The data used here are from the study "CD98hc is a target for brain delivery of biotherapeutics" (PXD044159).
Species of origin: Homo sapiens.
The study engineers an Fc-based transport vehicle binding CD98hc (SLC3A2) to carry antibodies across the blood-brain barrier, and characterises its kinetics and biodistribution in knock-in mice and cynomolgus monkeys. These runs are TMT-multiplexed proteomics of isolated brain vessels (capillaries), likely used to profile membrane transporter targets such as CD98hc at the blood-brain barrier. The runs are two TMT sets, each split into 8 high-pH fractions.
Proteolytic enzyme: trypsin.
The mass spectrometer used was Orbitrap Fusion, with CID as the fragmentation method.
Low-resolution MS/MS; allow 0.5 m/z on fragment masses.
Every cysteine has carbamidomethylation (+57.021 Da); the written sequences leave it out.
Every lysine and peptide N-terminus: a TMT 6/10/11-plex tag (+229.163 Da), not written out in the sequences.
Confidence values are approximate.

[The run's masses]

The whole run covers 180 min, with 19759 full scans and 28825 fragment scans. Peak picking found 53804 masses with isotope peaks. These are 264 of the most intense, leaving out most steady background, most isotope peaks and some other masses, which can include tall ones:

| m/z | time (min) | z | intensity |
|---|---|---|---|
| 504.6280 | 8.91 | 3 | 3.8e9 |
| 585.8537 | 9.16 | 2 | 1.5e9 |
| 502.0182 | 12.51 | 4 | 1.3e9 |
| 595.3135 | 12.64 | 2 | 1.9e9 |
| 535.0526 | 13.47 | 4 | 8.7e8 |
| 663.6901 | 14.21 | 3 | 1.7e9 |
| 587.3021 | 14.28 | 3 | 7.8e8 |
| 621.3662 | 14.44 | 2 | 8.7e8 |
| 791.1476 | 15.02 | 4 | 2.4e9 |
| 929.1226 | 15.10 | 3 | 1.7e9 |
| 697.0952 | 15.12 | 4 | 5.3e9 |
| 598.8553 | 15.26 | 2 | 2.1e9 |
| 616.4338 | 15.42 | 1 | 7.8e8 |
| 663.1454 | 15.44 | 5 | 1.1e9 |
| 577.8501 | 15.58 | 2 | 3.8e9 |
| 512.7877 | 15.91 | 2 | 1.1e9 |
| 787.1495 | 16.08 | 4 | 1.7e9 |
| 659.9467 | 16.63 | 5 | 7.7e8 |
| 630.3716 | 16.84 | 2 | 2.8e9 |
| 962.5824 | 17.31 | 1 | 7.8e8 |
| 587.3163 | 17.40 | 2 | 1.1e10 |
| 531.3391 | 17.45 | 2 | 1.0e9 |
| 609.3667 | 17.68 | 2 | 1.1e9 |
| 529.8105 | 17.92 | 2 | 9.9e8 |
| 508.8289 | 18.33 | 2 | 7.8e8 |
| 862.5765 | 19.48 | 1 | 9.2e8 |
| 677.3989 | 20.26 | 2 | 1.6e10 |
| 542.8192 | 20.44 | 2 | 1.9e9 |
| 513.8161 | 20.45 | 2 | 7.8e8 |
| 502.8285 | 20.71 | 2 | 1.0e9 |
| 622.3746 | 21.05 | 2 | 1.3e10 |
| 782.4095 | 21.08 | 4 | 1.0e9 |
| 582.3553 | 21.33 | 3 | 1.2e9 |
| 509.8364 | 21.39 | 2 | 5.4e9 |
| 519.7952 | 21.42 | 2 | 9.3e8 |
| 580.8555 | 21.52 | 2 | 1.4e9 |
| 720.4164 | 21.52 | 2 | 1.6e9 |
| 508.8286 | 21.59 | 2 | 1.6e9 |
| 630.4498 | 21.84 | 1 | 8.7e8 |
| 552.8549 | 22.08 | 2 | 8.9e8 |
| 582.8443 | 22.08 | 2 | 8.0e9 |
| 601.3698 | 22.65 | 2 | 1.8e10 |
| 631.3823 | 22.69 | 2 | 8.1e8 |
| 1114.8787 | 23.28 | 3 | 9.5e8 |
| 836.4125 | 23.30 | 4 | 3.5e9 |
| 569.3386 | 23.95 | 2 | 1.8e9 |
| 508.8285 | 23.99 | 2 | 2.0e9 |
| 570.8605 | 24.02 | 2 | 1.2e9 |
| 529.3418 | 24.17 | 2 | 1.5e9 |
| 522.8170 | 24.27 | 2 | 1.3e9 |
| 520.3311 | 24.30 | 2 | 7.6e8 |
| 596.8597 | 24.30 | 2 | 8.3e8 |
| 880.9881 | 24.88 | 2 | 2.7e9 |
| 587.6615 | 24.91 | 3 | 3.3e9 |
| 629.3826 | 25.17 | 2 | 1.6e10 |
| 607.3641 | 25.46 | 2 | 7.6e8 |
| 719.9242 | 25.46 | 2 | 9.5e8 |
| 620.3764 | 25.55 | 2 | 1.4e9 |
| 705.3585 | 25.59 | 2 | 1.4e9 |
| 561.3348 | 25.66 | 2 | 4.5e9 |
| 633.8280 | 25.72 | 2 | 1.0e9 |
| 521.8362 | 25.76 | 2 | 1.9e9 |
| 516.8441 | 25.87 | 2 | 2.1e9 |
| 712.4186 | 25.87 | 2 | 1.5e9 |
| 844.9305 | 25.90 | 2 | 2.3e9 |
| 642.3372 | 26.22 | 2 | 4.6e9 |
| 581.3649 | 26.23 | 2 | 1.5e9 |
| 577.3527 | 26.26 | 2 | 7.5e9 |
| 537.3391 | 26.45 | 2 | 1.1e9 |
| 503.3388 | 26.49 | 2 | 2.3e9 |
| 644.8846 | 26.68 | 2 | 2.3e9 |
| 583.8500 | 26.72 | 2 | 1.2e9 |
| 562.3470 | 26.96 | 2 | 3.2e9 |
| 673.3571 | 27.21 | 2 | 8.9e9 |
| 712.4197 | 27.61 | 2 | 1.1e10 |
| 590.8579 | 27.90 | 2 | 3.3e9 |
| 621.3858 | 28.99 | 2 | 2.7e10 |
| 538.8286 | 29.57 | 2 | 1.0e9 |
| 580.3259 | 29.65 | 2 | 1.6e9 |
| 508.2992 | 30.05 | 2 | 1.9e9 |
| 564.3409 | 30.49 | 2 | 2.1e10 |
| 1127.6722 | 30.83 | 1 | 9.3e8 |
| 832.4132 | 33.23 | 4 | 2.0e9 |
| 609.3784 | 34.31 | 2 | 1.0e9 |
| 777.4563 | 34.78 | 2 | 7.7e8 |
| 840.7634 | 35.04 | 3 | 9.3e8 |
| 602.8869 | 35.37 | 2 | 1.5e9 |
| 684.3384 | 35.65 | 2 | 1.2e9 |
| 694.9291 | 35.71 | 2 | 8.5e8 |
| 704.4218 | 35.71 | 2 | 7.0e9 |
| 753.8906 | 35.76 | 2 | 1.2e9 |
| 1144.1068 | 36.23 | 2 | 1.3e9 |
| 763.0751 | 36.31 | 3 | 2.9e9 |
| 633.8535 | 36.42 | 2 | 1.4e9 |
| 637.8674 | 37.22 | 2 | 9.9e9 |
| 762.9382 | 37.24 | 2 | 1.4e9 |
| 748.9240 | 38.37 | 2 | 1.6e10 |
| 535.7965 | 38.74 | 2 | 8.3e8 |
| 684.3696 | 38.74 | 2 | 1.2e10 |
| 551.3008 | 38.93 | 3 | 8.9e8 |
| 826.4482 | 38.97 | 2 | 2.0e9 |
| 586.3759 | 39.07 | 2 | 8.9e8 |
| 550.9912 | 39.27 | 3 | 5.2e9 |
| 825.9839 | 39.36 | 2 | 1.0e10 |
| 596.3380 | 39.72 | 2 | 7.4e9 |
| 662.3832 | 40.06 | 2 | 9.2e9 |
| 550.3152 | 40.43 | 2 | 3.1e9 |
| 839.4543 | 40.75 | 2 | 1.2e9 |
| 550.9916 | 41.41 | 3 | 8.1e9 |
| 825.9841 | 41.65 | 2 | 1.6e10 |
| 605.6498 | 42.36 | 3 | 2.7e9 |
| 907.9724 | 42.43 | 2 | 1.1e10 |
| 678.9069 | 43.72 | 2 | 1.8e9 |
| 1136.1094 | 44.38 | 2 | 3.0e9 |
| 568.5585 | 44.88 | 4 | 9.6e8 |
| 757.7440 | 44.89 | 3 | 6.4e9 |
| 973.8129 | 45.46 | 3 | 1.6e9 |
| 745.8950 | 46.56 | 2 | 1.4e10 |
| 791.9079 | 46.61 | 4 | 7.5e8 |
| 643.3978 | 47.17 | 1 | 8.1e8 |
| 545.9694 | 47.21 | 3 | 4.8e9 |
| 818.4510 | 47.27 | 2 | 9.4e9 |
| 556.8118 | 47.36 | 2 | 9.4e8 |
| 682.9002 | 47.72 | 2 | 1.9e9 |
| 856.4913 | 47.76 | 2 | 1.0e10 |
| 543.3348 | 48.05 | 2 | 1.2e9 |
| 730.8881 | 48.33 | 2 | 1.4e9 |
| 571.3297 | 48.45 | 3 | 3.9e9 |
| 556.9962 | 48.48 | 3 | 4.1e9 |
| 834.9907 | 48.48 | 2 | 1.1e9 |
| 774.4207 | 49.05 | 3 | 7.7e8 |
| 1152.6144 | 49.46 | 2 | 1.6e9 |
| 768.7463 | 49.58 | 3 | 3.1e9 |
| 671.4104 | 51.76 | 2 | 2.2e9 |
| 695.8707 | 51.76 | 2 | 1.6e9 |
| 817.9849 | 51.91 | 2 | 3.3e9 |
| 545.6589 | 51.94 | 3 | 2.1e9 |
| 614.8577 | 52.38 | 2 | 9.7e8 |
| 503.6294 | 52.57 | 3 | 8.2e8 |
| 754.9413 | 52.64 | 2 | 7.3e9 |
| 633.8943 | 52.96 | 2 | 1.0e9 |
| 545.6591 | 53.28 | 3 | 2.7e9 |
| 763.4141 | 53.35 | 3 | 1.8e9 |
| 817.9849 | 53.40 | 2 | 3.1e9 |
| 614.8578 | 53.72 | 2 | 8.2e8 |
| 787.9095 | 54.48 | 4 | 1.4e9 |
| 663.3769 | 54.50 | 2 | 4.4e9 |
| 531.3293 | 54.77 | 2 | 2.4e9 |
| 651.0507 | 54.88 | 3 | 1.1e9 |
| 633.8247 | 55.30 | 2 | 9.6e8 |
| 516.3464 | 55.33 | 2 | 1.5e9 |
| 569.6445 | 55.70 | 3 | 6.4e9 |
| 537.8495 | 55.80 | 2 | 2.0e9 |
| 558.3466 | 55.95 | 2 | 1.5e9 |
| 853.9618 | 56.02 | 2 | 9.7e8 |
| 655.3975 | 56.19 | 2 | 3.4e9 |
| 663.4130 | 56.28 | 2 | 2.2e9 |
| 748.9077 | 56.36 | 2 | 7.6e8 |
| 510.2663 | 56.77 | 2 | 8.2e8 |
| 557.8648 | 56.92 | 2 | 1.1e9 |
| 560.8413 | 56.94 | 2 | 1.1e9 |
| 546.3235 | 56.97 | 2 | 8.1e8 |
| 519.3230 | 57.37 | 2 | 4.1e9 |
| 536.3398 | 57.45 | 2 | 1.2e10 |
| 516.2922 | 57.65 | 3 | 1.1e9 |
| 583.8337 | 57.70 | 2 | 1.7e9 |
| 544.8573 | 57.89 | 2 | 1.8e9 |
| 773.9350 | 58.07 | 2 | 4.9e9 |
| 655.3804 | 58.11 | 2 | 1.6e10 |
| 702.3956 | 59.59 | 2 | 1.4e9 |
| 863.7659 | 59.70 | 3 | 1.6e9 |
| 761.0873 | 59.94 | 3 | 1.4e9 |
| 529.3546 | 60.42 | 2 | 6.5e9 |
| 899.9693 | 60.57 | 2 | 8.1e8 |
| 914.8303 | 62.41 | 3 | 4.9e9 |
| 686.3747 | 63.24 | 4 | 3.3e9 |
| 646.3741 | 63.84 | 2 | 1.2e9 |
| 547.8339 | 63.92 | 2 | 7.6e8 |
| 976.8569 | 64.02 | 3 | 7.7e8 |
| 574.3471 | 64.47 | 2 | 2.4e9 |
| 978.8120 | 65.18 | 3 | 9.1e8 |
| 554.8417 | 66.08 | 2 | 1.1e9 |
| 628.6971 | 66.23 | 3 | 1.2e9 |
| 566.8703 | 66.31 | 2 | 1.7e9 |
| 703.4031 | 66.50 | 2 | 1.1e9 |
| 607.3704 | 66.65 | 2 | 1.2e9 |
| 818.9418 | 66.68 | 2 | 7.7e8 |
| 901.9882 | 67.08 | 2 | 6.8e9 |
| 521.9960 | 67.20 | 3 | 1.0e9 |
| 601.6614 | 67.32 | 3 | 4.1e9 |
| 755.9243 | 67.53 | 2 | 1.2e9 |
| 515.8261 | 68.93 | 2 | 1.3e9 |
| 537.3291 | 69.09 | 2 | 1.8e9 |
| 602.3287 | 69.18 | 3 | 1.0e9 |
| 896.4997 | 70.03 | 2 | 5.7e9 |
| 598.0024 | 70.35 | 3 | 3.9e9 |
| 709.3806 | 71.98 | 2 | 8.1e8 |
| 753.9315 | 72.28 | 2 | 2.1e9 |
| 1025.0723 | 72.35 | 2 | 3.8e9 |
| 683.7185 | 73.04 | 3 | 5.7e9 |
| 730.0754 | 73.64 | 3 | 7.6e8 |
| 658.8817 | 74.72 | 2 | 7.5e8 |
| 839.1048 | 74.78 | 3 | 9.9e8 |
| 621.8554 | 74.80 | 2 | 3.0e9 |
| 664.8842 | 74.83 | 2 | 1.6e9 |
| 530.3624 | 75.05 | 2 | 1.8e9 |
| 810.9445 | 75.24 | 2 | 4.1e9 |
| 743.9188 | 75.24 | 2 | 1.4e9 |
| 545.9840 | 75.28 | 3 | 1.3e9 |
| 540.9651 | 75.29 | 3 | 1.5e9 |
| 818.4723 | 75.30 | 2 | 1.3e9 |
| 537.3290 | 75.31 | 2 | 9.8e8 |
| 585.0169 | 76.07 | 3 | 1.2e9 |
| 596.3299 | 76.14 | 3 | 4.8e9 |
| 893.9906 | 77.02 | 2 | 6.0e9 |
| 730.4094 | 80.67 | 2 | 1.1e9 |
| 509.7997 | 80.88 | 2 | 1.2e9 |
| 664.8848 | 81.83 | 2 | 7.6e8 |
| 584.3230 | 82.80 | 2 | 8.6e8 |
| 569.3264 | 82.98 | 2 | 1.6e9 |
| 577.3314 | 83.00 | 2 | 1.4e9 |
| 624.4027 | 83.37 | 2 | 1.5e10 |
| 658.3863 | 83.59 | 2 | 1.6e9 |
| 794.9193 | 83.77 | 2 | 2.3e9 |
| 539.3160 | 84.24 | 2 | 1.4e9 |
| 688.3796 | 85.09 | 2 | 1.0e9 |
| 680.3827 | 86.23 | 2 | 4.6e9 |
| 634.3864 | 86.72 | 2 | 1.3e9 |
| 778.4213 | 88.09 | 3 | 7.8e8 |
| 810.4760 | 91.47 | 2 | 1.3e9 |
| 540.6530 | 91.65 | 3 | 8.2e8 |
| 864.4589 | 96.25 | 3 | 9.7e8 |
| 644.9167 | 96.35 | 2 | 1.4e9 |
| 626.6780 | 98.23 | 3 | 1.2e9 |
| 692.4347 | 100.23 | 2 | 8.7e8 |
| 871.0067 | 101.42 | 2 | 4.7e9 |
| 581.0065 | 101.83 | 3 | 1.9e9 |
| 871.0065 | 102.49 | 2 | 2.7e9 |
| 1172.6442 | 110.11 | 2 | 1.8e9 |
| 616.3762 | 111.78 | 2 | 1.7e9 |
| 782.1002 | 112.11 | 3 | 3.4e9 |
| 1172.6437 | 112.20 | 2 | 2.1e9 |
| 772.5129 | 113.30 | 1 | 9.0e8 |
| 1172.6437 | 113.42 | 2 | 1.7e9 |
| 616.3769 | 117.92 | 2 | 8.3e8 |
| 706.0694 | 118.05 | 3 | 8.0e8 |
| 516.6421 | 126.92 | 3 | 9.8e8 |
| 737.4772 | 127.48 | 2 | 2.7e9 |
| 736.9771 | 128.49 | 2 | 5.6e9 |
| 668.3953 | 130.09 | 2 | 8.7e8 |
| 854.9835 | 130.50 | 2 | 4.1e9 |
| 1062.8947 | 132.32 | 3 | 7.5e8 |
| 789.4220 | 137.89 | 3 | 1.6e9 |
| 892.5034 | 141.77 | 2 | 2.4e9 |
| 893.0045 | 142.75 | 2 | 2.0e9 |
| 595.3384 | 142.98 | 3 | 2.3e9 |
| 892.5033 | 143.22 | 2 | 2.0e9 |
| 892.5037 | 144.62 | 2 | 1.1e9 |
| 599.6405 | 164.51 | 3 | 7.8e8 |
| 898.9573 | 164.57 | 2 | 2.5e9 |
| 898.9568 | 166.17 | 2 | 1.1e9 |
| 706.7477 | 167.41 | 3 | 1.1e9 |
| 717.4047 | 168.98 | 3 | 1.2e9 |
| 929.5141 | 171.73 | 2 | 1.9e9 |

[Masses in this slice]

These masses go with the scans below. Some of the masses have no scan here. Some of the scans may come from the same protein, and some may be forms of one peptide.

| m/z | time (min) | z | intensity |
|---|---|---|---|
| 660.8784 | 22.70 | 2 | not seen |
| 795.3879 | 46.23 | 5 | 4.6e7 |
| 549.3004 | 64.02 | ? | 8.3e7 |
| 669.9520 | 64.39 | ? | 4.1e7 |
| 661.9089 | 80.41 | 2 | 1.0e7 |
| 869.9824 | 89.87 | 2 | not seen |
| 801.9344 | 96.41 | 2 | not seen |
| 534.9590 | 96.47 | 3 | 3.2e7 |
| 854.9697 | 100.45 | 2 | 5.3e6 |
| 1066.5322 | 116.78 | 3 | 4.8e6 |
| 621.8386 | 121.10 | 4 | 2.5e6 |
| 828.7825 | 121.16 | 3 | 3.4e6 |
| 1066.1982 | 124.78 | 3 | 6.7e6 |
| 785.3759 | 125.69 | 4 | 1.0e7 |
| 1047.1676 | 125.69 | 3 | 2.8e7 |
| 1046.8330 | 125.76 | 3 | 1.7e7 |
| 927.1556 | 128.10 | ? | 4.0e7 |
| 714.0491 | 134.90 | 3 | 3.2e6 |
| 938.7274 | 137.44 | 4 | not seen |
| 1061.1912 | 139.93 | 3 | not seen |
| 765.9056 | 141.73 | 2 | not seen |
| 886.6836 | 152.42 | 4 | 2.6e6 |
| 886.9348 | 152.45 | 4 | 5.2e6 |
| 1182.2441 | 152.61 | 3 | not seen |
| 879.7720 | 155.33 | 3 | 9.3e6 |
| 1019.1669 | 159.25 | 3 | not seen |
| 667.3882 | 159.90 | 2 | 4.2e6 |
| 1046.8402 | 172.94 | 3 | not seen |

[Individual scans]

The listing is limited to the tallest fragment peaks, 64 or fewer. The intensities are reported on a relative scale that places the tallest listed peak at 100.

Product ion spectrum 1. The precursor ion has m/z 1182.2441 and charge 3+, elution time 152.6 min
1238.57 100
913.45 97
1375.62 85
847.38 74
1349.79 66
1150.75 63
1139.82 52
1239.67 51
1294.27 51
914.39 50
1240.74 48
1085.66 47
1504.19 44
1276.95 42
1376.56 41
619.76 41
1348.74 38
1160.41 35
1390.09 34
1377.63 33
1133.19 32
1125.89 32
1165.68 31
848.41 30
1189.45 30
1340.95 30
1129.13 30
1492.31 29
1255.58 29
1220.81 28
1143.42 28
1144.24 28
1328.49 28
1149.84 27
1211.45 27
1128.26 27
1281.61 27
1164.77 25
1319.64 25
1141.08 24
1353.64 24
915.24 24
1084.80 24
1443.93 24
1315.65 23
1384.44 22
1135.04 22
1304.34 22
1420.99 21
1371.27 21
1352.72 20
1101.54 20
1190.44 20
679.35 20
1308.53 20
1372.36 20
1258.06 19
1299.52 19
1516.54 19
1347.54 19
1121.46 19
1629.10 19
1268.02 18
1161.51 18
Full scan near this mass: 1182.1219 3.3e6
Best match: STSGPGMPMNWPQFEEWNPDLPHTTTK via the M+1 peak (confidence 0.45) or STSGPGMPMNWPQFEEWN(+0.98)PDLPHTTTK (confidence 0.30) or STSGPGMPMNWPQ(+0.98)FEEWNPDLPHTTTK (confidence 0.10)
Protein: Protein kinase C and casein kinase substrate in neurons protein 1 (PACSIN1, Q9BY11)
Ions assigned (top candidate):
m/z 619.76: y9++
m/z 679.35: y4
m/z 847.38: b7
m/z 848.41: b7 M+1
m/z 913.45: y6
m/z 914.39: y6 M+1
m/z 1189.45: b10
m/z 1190.44: b10 M+1
m/z 1238.57: y9
m/z 1239.67: y9 M+1
m/z 1347.54: a11
m/z 1352.72: y10
m/z 1375.62: b11
m/z 1376.56: b11 M+1

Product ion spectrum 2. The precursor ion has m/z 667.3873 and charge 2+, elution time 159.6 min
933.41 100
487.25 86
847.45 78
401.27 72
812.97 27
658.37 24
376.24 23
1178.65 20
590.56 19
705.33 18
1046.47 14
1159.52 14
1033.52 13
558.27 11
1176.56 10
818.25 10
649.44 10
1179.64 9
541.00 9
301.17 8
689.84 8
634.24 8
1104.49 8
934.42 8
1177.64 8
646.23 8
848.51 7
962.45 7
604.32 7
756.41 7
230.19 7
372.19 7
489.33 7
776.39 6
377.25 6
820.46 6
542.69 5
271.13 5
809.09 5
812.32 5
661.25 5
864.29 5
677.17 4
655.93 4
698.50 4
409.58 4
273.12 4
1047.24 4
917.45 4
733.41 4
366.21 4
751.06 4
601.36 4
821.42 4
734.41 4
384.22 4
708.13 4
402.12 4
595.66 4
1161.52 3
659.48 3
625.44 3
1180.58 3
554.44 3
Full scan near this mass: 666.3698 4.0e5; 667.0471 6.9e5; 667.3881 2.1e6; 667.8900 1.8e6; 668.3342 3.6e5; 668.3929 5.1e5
Best match: AADAFLDLIR (confidence 0.99)
Protein: Excitatory amino acid transporter 1 (SLC1A3, P43003)
Ions assigned:
m/z 271.13: y2-NH3
m/z 273.12: a1
m/z 301.17: b1
m/z 372.19: b2
m/z 384.22: y3-NH3
m/z 401.27: y3
m/z 402.12: y3 M+1
m/z 487.25: b3
m/z 558.27: b4
m/z 658.37: precursor-H2O++
m/z 705.33: b5
m/z 776.39: y6
m/z 847.45: y7
m/z 848.51: y7 M+1
m/z 933.41: b7
m/z 934.42: b7 M+1
m/z 962.45: y8
m/z 1033.52: y9
m/z 1046.47: b8
m/z 1159.52: b9

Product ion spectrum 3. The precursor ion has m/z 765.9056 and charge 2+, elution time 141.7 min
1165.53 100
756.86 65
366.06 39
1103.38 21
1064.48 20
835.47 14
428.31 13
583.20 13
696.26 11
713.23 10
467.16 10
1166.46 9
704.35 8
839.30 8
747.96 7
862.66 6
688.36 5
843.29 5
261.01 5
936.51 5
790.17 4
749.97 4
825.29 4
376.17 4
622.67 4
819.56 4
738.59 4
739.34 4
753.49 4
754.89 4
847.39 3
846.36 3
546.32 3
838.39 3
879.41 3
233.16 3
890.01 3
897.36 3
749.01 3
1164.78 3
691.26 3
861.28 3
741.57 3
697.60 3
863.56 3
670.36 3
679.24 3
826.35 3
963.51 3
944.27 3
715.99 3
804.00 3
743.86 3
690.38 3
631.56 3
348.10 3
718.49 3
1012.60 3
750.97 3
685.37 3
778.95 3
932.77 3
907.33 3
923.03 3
Best match: VVPYFTQTPYS (confidence 0.99)
Protein: Basement membrane-specific heparan sulfate proteoglycan core protein (HSPG2, P98160)
Ions assigned:
m/z 348.10: y3-H2O
m/z 366.06: y3
m/z 428.31: b2
m/z 467.16: y4
m/z 670.36: b4-H2O
m/z 679.24: y6-NH3
m/z 688.36: b4
m/z 696.26: y6
m/z 756.86: precursor-H2O++
m/z 825.29: y7-H2O
m/z 835.47: b5
m/z 843.29: y7
m/z 936.51: b6
m/z 1064.48: b7
m/z 1103.38: y9
m/z 1165.53: b8
m/z 1166.46: b8 M+1

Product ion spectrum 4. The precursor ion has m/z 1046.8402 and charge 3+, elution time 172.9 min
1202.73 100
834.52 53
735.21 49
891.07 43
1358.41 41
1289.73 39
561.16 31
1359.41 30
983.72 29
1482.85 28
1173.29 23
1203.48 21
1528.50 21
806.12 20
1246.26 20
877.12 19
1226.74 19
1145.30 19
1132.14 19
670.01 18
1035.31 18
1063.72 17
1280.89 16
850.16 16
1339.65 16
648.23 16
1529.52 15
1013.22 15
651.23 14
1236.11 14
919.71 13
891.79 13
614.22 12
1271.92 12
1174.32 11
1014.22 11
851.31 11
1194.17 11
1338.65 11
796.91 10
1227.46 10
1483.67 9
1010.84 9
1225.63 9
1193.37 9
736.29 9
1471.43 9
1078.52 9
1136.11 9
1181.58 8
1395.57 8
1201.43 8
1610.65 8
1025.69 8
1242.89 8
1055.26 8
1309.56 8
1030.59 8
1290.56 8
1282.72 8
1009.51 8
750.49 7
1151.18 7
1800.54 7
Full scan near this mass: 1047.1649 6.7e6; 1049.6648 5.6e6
Best match: RLDLTYSFLGSQGIGQCYDSSPCER (confidence 0.90)
Protein: Basement membrane-specific heparan sulfate proteoglycan core protein (HSPG2, P98160)
Ions assigned:
m/z 561.16: y4
m/z 614.22: b3
m/z 648.23: y5
m/z 651.23: y10++
m/z 670.01: b9++
m/z 735.21: y6
m/z 796.91: b12-H2O++
m/z 806.12: b12++
m/z 834.52: b13++
m/z 850.16: y7
m/z 851.31: y7 M+1
m/z 891.07: b14++
m/z 891.79: y16-H2O++
m/z 919.71: b15++
m/z 983.72: b16++
m/z 1013.22: y8
m/z 1014.22: y8 M+1
m/z 1063.72: b17++
m/z 1078.52: b7
m/z 1136.11: b18-H2O++
m/z 1145.30: b18++
m/z 1173.29: y9
m/z 1174.32: y9 M+1
m/z 1202.73: b19++
m/z 1225.63: b8
m/z 1246.26: b20++
m/z 1289.73: b21++
m/z 1338.65: b9
m/z 1358.41: y11
m/z 1359.41: y11 M+1
m/z 1395.57: b10
m/z 1471.43: y12
m/z 1482.85: b24++ or b11
m/z 1528.50: y13
m/z 1529.52: y13 M+1
m/z 1610.65: b12
m/z 1800.54: y16

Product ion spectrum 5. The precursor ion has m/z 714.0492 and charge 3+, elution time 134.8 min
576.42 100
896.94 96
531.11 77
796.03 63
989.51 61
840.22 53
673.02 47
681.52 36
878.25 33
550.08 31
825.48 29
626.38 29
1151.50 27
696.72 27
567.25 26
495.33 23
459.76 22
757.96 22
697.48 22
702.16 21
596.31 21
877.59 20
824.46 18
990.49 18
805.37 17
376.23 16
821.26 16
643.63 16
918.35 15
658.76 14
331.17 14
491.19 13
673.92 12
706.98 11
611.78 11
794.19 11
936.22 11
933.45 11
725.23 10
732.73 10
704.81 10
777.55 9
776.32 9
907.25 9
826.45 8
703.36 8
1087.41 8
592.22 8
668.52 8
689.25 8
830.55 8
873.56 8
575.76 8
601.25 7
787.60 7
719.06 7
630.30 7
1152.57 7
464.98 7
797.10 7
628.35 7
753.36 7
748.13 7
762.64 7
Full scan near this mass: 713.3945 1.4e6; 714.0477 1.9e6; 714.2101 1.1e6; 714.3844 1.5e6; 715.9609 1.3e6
Best match: GNSIFGLAPM(+15.99)LSDTDK (confidence 0.99)
Protein: Alkaline phosphatase, tissue-nonspecific isozyme (ALPL, P05186)
Ions assigned:
m/z 376.23: y1
m/z 491.19: y2
m/z 495.33: b8++
m/z 576.42: y8++
m/z 592.22: y3
m/z 601.25: b4
m/z 611.78: y9++
m/z 668.52: y10++
m/z 689.25: y4-H2O
m/z 696.72: y11++
m/z 776.32: y5-H2O
m/z 794.19: y5
m/z 805.37: b6
m/z 825.48: b14++
m/z 907.25: y6
m/z 989.51: b8
m/z 990.49: b8 M+1
m/z 1151.50: y8
m/z 1152.57: y8 M+1

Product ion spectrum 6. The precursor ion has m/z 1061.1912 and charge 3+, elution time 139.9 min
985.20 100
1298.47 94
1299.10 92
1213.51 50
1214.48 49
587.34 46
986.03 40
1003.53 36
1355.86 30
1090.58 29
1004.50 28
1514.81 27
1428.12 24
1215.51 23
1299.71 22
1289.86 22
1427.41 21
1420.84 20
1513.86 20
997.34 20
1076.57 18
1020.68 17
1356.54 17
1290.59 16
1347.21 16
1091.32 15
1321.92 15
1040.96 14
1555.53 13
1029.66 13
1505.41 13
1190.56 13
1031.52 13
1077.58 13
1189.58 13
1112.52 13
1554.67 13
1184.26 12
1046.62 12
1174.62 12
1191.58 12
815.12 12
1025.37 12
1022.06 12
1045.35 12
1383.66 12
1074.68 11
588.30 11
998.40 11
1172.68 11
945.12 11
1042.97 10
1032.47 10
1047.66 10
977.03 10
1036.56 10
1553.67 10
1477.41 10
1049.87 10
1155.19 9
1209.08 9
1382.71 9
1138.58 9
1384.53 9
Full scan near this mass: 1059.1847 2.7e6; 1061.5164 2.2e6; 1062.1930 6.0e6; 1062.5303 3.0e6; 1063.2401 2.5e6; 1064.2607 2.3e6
Best match: LEN(+0.98)NMLMLPSVRPQDAGTYVCTATNR (confidence 0.65)
Protein: Basement membrane-specific heparan sulfate proteoglycan core protein (HSPG2, P98160), if the peptide is right
Ions assigned:
m/z 587.34: b3
m/z 588.30: b3 M+1
m/z 815.12: b12++
m/z 985.20: b15++
m/z 997.34: y18++
m/z 1020.68: b16++
m/z 1076.57: b7
m/z 1077.58: b7 M+1
m/z 1189.58: b8
m/z 1213.51: y11
m/z 1298.47: y23++
m/z 1355.86: y24++
m/z 1553.67: y14

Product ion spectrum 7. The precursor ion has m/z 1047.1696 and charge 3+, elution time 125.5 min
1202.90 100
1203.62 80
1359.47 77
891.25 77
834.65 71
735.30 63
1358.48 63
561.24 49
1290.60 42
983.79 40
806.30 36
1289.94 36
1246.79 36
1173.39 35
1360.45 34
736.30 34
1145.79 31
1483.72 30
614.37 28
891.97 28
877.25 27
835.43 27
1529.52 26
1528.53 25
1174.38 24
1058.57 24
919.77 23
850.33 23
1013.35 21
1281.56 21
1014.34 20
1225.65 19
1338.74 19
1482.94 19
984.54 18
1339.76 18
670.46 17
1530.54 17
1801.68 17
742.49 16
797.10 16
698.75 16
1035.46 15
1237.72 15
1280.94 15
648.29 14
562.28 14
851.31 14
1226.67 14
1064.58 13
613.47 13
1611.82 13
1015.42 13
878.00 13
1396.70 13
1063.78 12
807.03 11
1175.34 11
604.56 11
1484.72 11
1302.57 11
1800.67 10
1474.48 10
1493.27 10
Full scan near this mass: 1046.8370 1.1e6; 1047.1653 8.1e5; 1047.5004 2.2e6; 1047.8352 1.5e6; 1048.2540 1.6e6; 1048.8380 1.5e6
Best match: R(+0.98)LDLTYSFLGSQGIGQCYDSSPCER (confidence 0.25) or RLDLTYSFLGSQGIGQCYDSSPCER via the M+1 peak (confidence 0.15)
Protein: Basement membrane-specific heparan sulfate proteoglycan core protein (HSPG2, P98160), if the peptide is right
Ions assigned (top candidate):
m/z 561.24: y4
m/z 562.28: y4 M+1
m/z 648.29: y5
m/z 670.46: b9++
m/z 735.30: y6
m/z 742.49: b11++
m/z 806.30: b12++
m/z 834.65: b13++
m/z 850.33: y7
m/z 851.31: y7 M+1
m/z 891.25: b14++
m/z 983.79: b16++
m/z 1013.35: y8
m/z 1145.79: b18++
m/z 1173.39: y9
m/z 1174.38: y9 M+1
m/z 1202.90: b19++
m/z 1237.72: b20-H2O++
m/z 1246.79: b20++
m/z 1281.56: b21-NH3++ or b21-H2O++
m/z 1290.60: b21++
m/z 1338.74: b22++
m/z 1358.48: y11
m/z 1396.70: b10
m/z 1483.72: b11
m/z 1484.72: b11 M+1
m/z 1528.53: y13
m/z 1529.52: y13 M+1
m/z 1611.82: b12
m/z 1800.67: y16

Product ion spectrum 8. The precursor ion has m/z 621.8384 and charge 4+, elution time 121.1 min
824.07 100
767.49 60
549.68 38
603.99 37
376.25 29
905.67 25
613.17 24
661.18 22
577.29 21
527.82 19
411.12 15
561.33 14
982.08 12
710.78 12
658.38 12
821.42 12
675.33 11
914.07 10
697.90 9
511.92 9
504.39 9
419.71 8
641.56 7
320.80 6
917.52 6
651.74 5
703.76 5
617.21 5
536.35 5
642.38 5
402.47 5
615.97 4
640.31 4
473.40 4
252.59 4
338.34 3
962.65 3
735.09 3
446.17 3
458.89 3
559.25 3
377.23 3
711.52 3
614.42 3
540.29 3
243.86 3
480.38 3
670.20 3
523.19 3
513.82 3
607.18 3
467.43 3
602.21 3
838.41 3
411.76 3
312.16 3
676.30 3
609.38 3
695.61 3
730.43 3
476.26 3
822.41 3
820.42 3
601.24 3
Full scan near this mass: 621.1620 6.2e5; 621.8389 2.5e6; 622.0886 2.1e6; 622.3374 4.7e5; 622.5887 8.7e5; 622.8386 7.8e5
Best match: ITFRPDSADGMLLYNGQK (confidence 0.99)
Protein: Basement membrane-specific heparan sulfate proteoglycan core protein (HSPG2, P98160)
Ions assigned:
m/z 376.25: y1
m/z 377.23: y1 M+1
m/z 419.71: y5++
m/z 504.39: y2
m/z 561.33: y3
m/z 658.38: y4-NH3
m/z 675.33: y4
m/z 676.30: y4 M+1
m/z 710.78: b11++ or y11-H2O++
m/z 730.43: b4-NH3
m/z 767.49: b12++
m/z 824.07: b13++
m/z 838.41: y5
m/z 905.67: b14++
m/z 962.65: b15++
m/z 982.08: b16-H2O++

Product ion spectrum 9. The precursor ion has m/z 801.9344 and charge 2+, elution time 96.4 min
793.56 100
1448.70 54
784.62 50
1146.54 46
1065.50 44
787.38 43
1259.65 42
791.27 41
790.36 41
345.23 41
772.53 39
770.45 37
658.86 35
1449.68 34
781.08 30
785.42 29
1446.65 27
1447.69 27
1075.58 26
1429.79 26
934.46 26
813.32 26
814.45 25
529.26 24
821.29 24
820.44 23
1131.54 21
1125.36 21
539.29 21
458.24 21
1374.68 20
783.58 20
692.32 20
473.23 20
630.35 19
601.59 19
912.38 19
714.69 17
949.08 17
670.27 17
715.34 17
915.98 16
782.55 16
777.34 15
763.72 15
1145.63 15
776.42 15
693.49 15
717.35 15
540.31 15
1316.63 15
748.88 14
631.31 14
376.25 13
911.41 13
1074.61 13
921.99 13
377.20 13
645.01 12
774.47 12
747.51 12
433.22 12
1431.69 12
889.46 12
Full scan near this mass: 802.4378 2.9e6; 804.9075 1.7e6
Best match: DIAYQLMHNIR (confidence 0.99)
Protein: Alkaline phosphatase, tissue-nonspecific isozyme (ALPL, P05186)
Ions assigned:
m/z 345.23: b1
m/z 458.24: b2
m/z 529.26: b3
m/z 539.29: y4
m/z 670.27: y5
m/z 692.32: b4
m/z 783.58: y6
m/z 820.44: b5
m/z 911.41: y7
m/z 1074.61: y8
m/z 1145.63: y9

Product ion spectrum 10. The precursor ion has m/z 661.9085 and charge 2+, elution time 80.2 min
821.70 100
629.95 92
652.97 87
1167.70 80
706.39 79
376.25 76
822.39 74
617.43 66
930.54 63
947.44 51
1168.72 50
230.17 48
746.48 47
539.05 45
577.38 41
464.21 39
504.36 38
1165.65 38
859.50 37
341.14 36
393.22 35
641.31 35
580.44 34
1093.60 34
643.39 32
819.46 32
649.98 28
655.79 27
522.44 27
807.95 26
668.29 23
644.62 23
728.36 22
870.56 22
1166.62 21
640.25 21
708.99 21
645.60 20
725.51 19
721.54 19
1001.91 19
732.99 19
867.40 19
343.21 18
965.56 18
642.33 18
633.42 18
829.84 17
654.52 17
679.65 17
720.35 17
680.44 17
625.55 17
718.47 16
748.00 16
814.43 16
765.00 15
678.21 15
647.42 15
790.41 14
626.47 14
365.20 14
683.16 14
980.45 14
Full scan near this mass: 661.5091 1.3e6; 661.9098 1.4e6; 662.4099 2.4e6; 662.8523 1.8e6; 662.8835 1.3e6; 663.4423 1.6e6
Best match: YALELQK (confidence 0.99)
Protein: Alkaline phosphatase, tissue-nonspecific isozyme (ALPL, P05186)
Ions assigned:
m/z 365.20: a1
m/z 376.25: y1
m/z 393.22: b1
m/z 464.21: b2
m/z 504.36: y2
m/z 577.38: b3
m/z 617.43: y3
m/z 652.97: precursor-H2O++
m/z 706.39: b4
m/z 746.48: y4
m/z 819.46: b5
m/z 859.50: y5
m/z 930.54: y6
m/z 947.44: b6

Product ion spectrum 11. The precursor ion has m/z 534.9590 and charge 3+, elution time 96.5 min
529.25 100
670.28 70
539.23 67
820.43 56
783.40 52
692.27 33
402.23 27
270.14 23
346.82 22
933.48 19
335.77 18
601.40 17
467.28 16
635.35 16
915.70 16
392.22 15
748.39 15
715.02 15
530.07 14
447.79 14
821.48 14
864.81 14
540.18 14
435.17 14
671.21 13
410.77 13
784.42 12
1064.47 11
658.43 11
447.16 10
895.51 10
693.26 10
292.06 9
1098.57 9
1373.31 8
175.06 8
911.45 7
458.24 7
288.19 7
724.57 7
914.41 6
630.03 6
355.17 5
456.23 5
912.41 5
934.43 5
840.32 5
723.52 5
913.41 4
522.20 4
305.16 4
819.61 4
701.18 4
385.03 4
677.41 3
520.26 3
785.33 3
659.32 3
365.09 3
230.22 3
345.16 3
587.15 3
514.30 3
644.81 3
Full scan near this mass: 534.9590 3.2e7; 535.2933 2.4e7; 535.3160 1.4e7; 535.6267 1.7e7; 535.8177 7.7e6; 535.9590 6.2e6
The same neutral mass as scan 9, at another charge and at about the same time. Shared peaks include scan 9's b1, b2, b4, b5, y4, y5, y6 and y7.
Best match: DIAYQLMHNIR (confidence 0.99)
Protein: Alkaline phosphatase, tissue-nonspecific isozyme (ALPL, P05186)
Ions assigned:
m/z 175.06: y1
m/z 270.14: y2-H2O or y4++
m/z 288.19: y2
m/z 335.77: y5++
m/z 345.16: b1
m/z 346.82: b4++
m/z 392.22: y6++
m/z 402.23: y3
m/z 410.77: b5++
m/z 456.23: y7++
m/z 458.24: b2
m/z 467.28: b6++
m/z 522.20: y4-NH3
m/z 539.23: y4
m/z 540.18: y4 M+1
m/z 601.40: b8++
m/z 630.03: y10++
m/z 658.43: b9++
m/z 670.28: y5
m/z 671.21: y5 M+1
m/z 692.27: b4
m/z 693.26: b4 M+1
m/z 715.02: b10++
m/z 783.40: y6
m/z 784.42: y6 M+1
m/z 820.43: b5
m/z 821.48: b5 M+1
m/z 911.45: y7
m/z 912.41: y7 M+1
m/z 933.48: b6
m/z 934.43: b6 M+1
m/z 1064.47: b7

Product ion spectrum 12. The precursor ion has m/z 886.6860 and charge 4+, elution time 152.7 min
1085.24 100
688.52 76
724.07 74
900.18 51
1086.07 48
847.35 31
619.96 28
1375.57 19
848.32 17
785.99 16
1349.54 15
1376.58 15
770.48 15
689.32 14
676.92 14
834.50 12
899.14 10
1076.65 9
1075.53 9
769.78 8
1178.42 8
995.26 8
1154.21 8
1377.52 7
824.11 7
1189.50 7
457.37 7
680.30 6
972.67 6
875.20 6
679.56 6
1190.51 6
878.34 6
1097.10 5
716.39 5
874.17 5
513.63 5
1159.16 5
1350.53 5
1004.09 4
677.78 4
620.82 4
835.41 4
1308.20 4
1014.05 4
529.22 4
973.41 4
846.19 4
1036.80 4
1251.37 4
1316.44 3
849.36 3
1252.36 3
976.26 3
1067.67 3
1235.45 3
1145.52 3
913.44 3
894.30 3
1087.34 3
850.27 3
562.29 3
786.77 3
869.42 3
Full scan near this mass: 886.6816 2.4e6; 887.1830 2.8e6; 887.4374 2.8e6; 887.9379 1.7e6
Best match: STSGPGMPMNWPQFEEWNPDLPHTTTK (confidence 0.99)
Protein: Protein kinase C and casein kinase substrate in neurons protein 1 (PACSIN1, Q9BY11)
Ions assigned:
m/z 562.29: b4
m/z 619.96: y9++
m/z 676.92: y10++
m/z 688.52: b11++
m/z 716.39: b6
m/z 724.07: y16+++
m/z 769.78: y11++
m/z 785.99: y17+++
m/z 834.50: y12++
m/z 847.35: b7
m/z 848.32: b7 M+1
m/z 899.14: y13++
m/z 900.18: y20+++
m/z 913.44: y6
m/z 972.67: y14++
m/z 1075.53: b9
m/z 1076.65: y26+++ or y16-NH3++
m/z 1085.24: y16++
m/z 1189.50: b10
m/z 1190.51: b10 M+1
m/z 1349.54: y20++
m/z 1375.57: b11
m/z 1376.58: b11 M+1

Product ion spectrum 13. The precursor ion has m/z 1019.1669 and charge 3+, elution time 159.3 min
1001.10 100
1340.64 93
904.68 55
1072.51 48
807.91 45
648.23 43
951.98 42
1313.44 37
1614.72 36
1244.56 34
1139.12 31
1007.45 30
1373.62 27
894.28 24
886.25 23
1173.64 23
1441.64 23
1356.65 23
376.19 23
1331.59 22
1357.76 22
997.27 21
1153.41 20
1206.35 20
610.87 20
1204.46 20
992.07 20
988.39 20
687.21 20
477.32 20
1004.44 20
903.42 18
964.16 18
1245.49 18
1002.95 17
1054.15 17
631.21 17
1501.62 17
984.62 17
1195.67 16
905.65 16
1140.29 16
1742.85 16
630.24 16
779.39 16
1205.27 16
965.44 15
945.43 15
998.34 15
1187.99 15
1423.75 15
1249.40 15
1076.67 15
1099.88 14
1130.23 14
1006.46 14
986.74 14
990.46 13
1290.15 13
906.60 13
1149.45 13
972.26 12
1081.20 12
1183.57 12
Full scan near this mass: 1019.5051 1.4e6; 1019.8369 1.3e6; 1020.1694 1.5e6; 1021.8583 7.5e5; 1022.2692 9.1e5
Best match: SVNLDQWTAEQIQCMQDMGNTK (confidence 0.99)
Protein: Stromal membrane-associated protein 1 (SMAP1, Q8IYB5)
Ions assigned:
m/z 376.19: y1
m/z 477.32: y2
m/z 630.24: y4-H2O
m/z 631.21: y4-NH3
m/z 648.23: y4
m/z 779.39: y5
m/z 807.91: b12++
m/z 886.25: b6
m/z 894.28: y6
m/z 951.98: b14++
m/z 1004.44: y7-H2O
m/z 1072.51: b7
m/z 1130.23: b17-H2O++
m/z 1139.12: b17++
m/z 1149.45: y17++
m/z 1153.41: y8
m/z 1173.64: b8
m/z 1195.67: b18-H2O++
m/z 1204.46: b18++
m/z 1244.56: b9
m/z 1245.49: b9 M+1
m/z 1290.15: b20++
m/z 1313.44: y9
m/z 1331.59: b21-H2O++
m/z 1340.64: b21++
m/z 1356.65: b10-NH3
m/z 1357.76: b10-NH3 M+1
m/z 1373.62: b10
m/z 1441.64: y10
m/z 1501.62: b11
m/z 1614.72: b12
m/z 1742.85: b13

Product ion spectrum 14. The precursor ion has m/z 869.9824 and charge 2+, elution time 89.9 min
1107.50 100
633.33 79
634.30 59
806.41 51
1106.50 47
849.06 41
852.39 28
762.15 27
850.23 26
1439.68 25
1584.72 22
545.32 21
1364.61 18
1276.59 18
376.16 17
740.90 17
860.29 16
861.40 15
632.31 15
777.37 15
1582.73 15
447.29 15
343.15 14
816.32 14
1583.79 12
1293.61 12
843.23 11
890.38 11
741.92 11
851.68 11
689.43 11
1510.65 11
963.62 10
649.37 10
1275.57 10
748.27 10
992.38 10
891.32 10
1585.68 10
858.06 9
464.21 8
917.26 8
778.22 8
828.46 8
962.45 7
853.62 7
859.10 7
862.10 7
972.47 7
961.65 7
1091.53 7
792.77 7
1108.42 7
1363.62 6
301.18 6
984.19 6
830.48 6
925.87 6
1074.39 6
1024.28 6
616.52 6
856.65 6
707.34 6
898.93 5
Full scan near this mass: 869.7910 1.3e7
Best match: AYGQQLTDWAK (confidence 0.99)
Protein: Protein kinase C and casein kinase substrate in neurons protein 1 (PACSIN1, Q9BY11)
Ions assigned:
m/z 301.18: b1
m/z 376.16: y1
m/z 447.29: y2
m/z 464.21: b2
m/z 632.31: b4-NH3
m/z 633.33: y3
m/z 649.37: b4
m/z 748.27: y4
m/z 777.37: b5
m/z 778.22: b5 M+1
m/z 890.38: b6
m/z 962.45: y6
m/z 1106.50: b8
m/z 1275.57: y9 or b9-NH3
m/z 1363.62: b10

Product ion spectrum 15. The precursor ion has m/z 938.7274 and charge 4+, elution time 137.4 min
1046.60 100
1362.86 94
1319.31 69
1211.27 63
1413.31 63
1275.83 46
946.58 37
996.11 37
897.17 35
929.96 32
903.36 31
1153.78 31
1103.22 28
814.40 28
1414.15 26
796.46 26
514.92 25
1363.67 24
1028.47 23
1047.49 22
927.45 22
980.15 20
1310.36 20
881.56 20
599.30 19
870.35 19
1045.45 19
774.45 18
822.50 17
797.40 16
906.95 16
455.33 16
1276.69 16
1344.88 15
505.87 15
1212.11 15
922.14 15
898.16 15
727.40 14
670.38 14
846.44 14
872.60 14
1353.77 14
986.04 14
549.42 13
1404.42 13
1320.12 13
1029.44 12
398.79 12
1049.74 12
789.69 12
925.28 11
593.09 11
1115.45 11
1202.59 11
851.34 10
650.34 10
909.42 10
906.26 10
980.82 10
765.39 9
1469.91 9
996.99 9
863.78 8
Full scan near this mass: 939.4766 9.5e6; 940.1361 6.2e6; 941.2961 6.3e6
Best match: AIGQAGSLTSSEDTLTVVTADHSHVFTFGGYTPR (confidence 0.99)
Protein: Alkaline phosphatase, tissue-nonspecific isozyme (ALPL, P05186)
Ions assigned:
m/z 593.09: y5
m/z 599.30: b4
m/z 650.34: y6
m/z 670.38: b5
m/z 727.40: b6
m/z 796.46: b7-H2O
m/z 814.40: b7
m/z 846.44: y15++
m/z 870.35: b24+++
m/z 897.17: y16++ or b25-H2O+++
m/z 903.36: b25+++
m/z 909.42: b8-H2O
m/z 922.14: b17-H2O++
m/z 927.45: b8
m/z 946.58: y17++
m/z 986.04: b27+++
m/z 996.11: y18++
m/z 1045.45: y9
m/z 1046.60: y19++
m/z 1103.22: y20++
m/z 1153.78: y21++
m/z 1202.59: b11
m/z 1211.27: y22++
m/z 1275.83: y23++
m/z 1319.31: y24++
m/z 1362.86: y25++
m/z 1413.31: y26++
m/z 1469.91: y27++ or b27-NH3++

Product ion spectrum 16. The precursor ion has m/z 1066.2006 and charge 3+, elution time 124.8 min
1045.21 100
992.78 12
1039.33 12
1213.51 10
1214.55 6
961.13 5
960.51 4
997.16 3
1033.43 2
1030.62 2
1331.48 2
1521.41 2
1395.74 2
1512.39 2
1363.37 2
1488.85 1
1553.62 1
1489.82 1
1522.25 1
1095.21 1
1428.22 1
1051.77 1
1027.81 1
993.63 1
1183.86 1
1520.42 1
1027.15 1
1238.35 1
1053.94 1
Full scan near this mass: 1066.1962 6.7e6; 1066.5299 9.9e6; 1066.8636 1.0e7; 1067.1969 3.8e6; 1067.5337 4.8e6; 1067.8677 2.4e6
Best match: LENNM(+15.99)LMLPSVRPQDAGTYVCTATNR (confidence 0.60) or LENNMLM(+15.99)LPSVRPQDAGTYVCTATNR (confidence 0.30)
Same sequence; the site is what is uncertain.
Protein: Basement membrane-specific heparan sulfate proteoglycan core protein (HSPG2, P98160)
Ions assigned (top candidate):
m/z 960.51: b6
m/z 992.78: b15++
m/z 997.16: y18++
m/z 1213.51: y11
m/z 1214.55: y11 M+1

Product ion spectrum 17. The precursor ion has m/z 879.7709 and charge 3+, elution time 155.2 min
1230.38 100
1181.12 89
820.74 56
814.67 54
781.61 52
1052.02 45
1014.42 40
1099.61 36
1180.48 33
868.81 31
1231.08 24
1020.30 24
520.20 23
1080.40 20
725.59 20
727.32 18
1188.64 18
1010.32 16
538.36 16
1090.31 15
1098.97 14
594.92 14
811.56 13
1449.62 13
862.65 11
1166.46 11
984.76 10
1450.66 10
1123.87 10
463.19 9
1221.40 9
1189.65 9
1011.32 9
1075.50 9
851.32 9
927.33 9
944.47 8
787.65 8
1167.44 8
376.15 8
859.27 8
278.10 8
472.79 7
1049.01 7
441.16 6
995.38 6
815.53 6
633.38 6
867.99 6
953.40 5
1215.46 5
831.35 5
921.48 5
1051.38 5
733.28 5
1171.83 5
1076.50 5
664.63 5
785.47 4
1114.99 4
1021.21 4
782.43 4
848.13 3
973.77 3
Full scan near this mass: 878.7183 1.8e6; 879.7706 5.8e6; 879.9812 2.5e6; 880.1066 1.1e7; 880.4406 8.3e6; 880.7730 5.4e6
Best match: LENNMLMLPSVRPQDAGTYVC (confidence 0.99)
Protein: Basement membrane-specific heparan sulfate proteoglycan core protein (HSPG2, P98160)
Ions assigned:
m/z 278.10: y2
m/z 441.16: y3
m/z 538.36: b7++
m/z 594.92: b8++
m/z 633.38: y11++
m/z 725.59: y13++
m/z 727.32: b11-H2O++
m/z 781.61: y14++
m/z 785.47: y7
m/z 814.67: b12++
m/z 831.35: b5
m/z 927.33: b14++ or b6-NH3
m/z 944.47: b6
m/z 984.76: b15++
m/z 1010.32: y9
m/z 1011.32: y9 M+1
m/z 1020.30: b16++
m/z 1075.50: b7
m/z 1076.50: b7 M+1
m/z 1090.31: b18-H2O++
m/z 1098.97: b18++
m/z 1166.46: y10
m/z 1167.44: y10 M+1
m/z 1180.48: b19++
m/z 1188.64: b8
m/z 1189.65: b8 M+1
m/z 1230.38: b20++
m/z 1449.62: y13
m/z 1450.66: y13 M+1

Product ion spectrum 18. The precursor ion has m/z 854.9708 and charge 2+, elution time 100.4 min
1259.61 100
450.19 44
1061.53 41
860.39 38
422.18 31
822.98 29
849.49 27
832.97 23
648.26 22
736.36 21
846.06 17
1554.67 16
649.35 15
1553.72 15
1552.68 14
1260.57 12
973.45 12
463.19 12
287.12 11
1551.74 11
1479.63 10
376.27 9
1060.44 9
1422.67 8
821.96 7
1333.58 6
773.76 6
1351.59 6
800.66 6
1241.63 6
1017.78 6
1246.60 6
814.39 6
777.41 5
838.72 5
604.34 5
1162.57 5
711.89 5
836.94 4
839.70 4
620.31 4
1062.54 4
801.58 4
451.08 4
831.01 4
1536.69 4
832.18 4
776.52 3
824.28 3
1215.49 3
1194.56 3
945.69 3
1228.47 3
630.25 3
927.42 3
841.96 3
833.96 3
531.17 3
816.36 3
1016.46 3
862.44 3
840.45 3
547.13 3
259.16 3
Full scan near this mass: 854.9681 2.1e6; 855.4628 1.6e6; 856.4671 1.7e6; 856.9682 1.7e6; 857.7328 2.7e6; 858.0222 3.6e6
Best match: GYPTPDISWSK (confidence 0.99)
Protein: Basement membrane-specific heparan sulfate proteoglycan core protein (HSPG2, P98160)
Ions assigned:
m/z 259.16: a1
m/z 287.12: b1
m/z 376.27: y1
m/z 422.18: a2
m/z 450.19: b2
m/z 451.08: b2 M+1
m/z 463.19: y2
m/z 547.13: b3
m/z 620.31: a4
m/z 648.26: b4
m/z 649.35: y3
m/z 711.89: y10++
m/z 736.36: y4
m/z 846.06: precursor-H2O++
m/z 849.49: y5
m/z 860.39: b6
m/z 973.45: b7
m/z 1060.44: b8
m/z 1061.53: y7
m/z 1062.54: y7 M+1
m/z 1162.57: y8
m/z 1228.47: b9-H2O
m/z 1241.63: y9-H2O
m/z 1246.60: b9
m/z 1259.61: y9
m/z 1260.57: y9 M+1
m/z 1333.58: b10
m/z 1422.67: y10

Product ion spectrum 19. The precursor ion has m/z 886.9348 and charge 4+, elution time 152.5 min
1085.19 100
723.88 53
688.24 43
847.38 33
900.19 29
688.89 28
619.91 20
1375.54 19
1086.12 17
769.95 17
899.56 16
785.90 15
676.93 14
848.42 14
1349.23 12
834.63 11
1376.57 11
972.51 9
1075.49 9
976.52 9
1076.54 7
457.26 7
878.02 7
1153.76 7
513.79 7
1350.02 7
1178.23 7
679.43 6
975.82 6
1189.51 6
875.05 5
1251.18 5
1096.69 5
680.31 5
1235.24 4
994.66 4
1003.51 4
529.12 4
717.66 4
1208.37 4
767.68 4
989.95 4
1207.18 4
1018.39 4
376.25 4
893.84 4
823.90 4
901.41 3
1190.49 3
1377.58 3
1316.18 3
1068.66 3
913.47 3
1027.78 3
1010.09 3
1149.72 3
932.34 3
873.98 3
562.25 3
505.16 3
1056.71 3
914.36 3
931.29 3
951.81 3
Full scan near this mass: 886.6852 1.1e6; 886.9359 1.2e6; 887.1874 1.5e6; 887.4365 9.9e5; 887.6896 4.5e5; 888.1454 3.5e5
Best match: STSGPGMPMNWPQFEEWNPDLPHTTTK via the M+1 peak (confidence 0.99)
Protein: Protein kinase C and casein kinase substrate in neurons protein 1 (PACSIN1, Q9BY11)
Ions assigned:
m/z 376.25: y1
m/z 457.26: y6++
m/z 505.16: b3
m/z 562.25: b4
m/z 619.91: y9++
m/z 676.93: y10++
m/z 679.43: y4
m/z 688.24: b11++ or a6
m/z 723.88: y16+++
m/z 769.95: y11++
m/z 785.90: y17+++
m/z 834.63: y12++
m/z 847.38: b7
m/z 848.42: b7 M+1
m/z 900.19: y20+++
m/z 913.47: y6
m/z 972.51: y14++
m/z 1003.51: b16++
m/z 1075.49: b9
m/z 1076.54: b9 M+1
m/z 1085.19: y16++
m/z 1096.69: b17++
m/z 1178.23: y17++
m/z 1189.51: b10
m/z 1190.49: b10 M+1
m/z 1235.24: y18++
m/z 1316.18: b21++
m/z 1349.23: y20++
m/z 1375.54: b11
m/z 1376.57: b11 M+1

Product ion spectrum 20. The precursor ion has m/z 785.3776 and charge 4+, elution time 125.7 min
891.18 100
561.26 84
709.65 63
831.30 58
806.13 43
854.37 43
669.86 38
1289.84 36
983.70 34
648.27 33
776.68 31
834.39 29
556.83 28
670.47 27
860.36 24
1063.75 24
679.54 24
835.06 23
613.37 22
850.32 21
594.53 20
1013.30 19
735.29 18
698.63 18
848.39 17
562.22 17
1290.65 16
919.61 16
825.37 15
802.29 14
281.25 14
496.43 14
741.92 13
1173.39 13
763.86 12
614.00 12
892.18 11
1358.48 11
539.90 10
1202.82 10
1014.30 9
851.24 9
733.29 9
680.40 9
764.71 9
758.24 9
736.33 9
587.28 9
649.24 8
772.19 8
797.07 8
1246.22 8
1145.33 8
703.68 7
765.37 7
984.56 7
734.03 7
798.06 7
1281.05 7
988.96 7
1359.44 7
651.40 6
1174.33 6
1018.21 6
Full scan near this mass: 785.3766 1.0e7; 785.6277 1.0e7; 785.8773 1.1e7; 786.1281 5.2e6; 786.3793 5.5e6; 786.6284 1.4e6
Same neutral mass as scan 4, at another charge, but 47 min earlier. Shared peaks include scan 4's y4, y5, y6, y7, y8, y9, y10++ and y11.
Best match: RLDLTYSFLGSQGIGQCYDSSPCER (confidence 0.99)
Protein: Basement membrane-specific heparan sulfate proteoglycan core protein (HSPG2, P98160)
Ions assigned:
m/z 281.25: y4++
m/z 496.43: b6++
m/z 539.90: b7++
m/z 561.26: y4
m/z 562.22: y4 M+1
m/z 587.28: y9++
m/z 613.37: b8++
m/z 648.27: y5
m/z 649.24: y5 M+1
m/z 651.40: y10++
m/z 669.86: b9++
m/z 698.63: b10++
m/z 735.29: y6
m/z 741.92: b11++
m/z 797.07: b12-H2O++
m/z 806.13: b12++
m/z 834.39: b13++
m/z 850.32: y7
m/z 851.24: y7 M+1
m/z 891.18: b14++
m/z 919.61: b15++
m/z 983.70: b16++
m/z 1013.30: y8
m/z 1014.30: y8 M+1
m/z 1063.75: b17++
m/z 1145.33: b18++
m/z 1173.39: y9
m/z 1174.33: y9 M+1
m/z 1202.82: b19++
m/z 1246.22: b20++
m/z 1289.84: b21++
m/z 1358.48: y11
m/z 1359.44: y11 M+1

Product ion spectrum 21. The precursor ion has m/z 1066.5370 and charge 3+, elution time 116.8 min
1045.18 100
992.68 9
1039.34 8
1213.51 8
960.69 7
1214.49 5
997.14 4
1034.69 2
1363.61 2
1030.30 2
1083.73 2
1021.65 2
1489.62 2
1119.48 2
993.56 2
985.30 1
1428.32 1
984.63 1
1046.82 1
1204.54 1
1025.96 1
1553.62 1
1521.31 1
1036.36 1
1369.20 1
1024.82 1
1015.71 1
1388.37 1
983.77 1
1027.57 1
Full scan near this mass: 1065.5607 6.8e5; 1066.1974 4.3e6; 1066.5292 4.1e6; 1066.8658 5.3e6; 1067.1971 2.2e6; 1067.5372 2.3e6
Best match: LENNM(+15.99)LMLPSVRPQDAGTYVCTATNR via the M+1 peak (confidence 0.40) or LENNMLM(+15.99)LPSVRPQDAGTYVCTATNR via the M+1 peak (confidence 0.10)
Same sequence; the site is what is uncertain.
Protein: Basement membrane-specific heparan sulfate proteoglycan core protein (HSPG2, P98160), if the peptide is right
Ions assigned (top candidate):
m/z 992.68: b15++
m/z 997.14: y18++
m/z 1045.18: y19-NH3++
m/z 1213.51: y11
m/z 1214.49: y11 M+1

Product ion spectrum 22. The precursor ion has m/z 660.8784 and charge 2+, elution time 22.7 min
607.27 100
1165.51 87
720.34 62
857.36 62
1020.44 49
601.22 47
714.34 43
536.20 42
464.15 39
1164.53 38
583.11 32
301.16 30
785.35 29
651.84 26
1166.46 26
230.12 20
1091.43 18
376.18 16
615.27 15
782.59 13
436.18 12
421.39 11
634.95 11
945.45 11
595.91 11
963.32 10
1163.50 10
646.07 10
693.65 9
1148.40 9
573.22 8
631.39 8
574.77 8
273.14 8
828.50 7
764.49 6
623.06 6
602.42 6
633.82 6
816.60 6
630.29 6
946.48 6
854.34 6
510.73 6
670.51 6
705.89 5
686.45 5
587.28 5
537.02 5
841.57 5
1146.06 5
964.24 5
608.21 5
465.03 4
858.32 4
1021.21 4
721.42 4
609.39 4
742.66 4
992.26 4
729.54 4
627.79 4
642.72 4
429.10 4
Best match: AYHLACK (confidence 0.99)
Protein: Protein kinase C and casein kinase substrate in neurons protein 1 (PACSIN1, Q9BY11)
Ions assigned:
m/z 273.14: a1
m/z 301.16: b1
m/z 376.18: y1
m/z 429.10: y5++
m/z 436.18: a2
m/z 464.15: b2
m/z 465.03: b2 M+1
m/z 510.73: y6++
m/z 536.20: y2
m/z 537.02: y2 M+1
m/z 573.22: a3
m/z 601.22: b3
m/z 602.42: b3 M+1
m/z 607.27: y3
m/z 608.21: y3 M+1
m/z 651.84: precursor-H2O++
m/z 714.34: b4
m/z 720.34: y4
m/z 721.42: y4 M+1
m/z 785.35: b5
m/z 857.36: y5
m/z 858.32: y5 M+1
m/z 945.45: b6
m/z 946.48: b6 M+1
m/z 1020.44: y6

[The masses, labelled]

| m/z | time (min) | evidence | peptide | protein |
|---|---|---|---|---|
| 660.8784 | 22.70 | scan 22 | AYHLACK | PACSIN1 |
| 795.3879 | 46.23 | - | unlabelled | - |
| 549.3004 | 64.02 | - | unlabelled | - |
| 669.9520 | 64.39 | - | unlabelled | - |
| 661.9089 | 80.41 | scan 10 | YALELQK | ALPL |
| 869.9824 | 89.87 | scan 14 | AYGQQLTDWAK | PACSIN1 |
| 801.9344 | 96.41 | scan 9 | DIAYQLMHNIR | ALPL |
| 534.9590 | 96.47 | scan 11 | DIAYQLMHNIR | ALPL |
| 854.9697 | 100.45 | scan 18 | GYPTPDISWSK | HSPG2 |
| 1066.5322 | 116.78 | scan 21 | LENNM(+15.99)LMLPSVRPQDAGTYVCTATNR via the M+1 peak (only a guess) | HSPG2, if the peptide is right |
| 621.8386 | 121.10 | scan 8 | ITFRPDSADGMLLYNGQK | HSPG2 |
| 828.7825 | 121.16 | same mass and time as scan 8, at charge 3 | ITFRPDSADGMLLYNGQK | HSPG2 |
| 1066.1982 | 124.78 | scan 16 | LENNM(+15.99)LMLPSVRPQDAGTYVCTATNR (site uncertain) | HSPG2 |
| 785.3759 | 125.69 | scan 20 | RLDLTYSFLGSQGIGQCYDSSPCER | HSPG2 |
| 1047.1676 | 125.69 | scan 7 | R(+0.98)LDLTYSFLGSQGIGQCYDSSPCER (only a guess) | HSPG2, if the peptide is right |
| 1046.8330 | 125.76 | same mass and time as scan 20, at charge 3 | RLDLTYSFLGSQGIGQCYDSSPCER | HSPG2 |
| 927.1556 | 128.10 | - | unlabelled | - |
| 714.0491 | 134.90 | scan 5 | GNSIFGLAPM(+15.99)LSDTDK | ALPL |
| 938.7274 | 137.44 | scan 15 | AIGQAGSLTSSEDTLTVVTADHSHVFTFGGYTPR | ALPL |
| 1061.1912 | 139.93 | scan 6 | LEN(+0.98)NMLMLPSVRPQDAGTYVCTATNR (uncertain) | HSPG2, if the peptide is right |
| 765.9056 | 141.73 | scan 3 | VVPYFTQTPYS | HSPG2 |
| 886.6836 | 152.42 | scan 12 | STSGPGMPMNWPQFEEWNPDLPHTTTK | PACSIN1 |
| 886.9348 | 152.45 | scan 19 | STSGPGMPMNWPQFEEWNPDLPHTTTK via the M+1 peak | PACSIN1 |
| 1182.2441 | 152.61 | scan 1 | STSGPGMPMNWPQFEEWNPDLPHTTTK via the M+1 peak (modification uncertain) | PACSIN1 |
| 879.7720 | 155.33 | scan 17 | LENNMLMLPSVRPQDAGTYVC | HSPG2 |
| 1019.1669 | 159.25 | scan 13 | SVNLDQWTAEQIQCMQDMGNTK | SMAP1 |
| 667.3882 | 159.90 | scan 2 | AADAFLDLIR | SLC1A3 |
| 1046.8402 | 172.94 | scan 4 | RLDLTYSFLGSQGIGQCYDSSPCER | HSPG2 |

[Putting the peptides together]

- Scans 1, 12, 14, 19 and 22: 3 peptides of Protein kinase C and casein kinase substrate in neurons protein 1 (PACSIN1, Q9BY11). These scans cover residues 55-65, 159-165 and 289-315 of its 444 residues.
- Scans 3, 4, 8, 16, 17, 18 and 20: 6 peptides of Basement membrane-specific heparan sulfate proteoglycan core protein (HSPG2, P98160). These scans cover residues 3600-3610, 3621-3646, 3662-3672, 3690-3707 and 4086-4110 of its 4391 residues. Scans 6, 7 and 21 may belong here too.
- Scans 5, 9, 10, 11 and 15: 4 peptides of Alkaline phosphatase, tissue-nonspecific isozyme (ALPL, P05186). These scans cover residues 39-45, 203-213 and 358-407 of its 524 residues.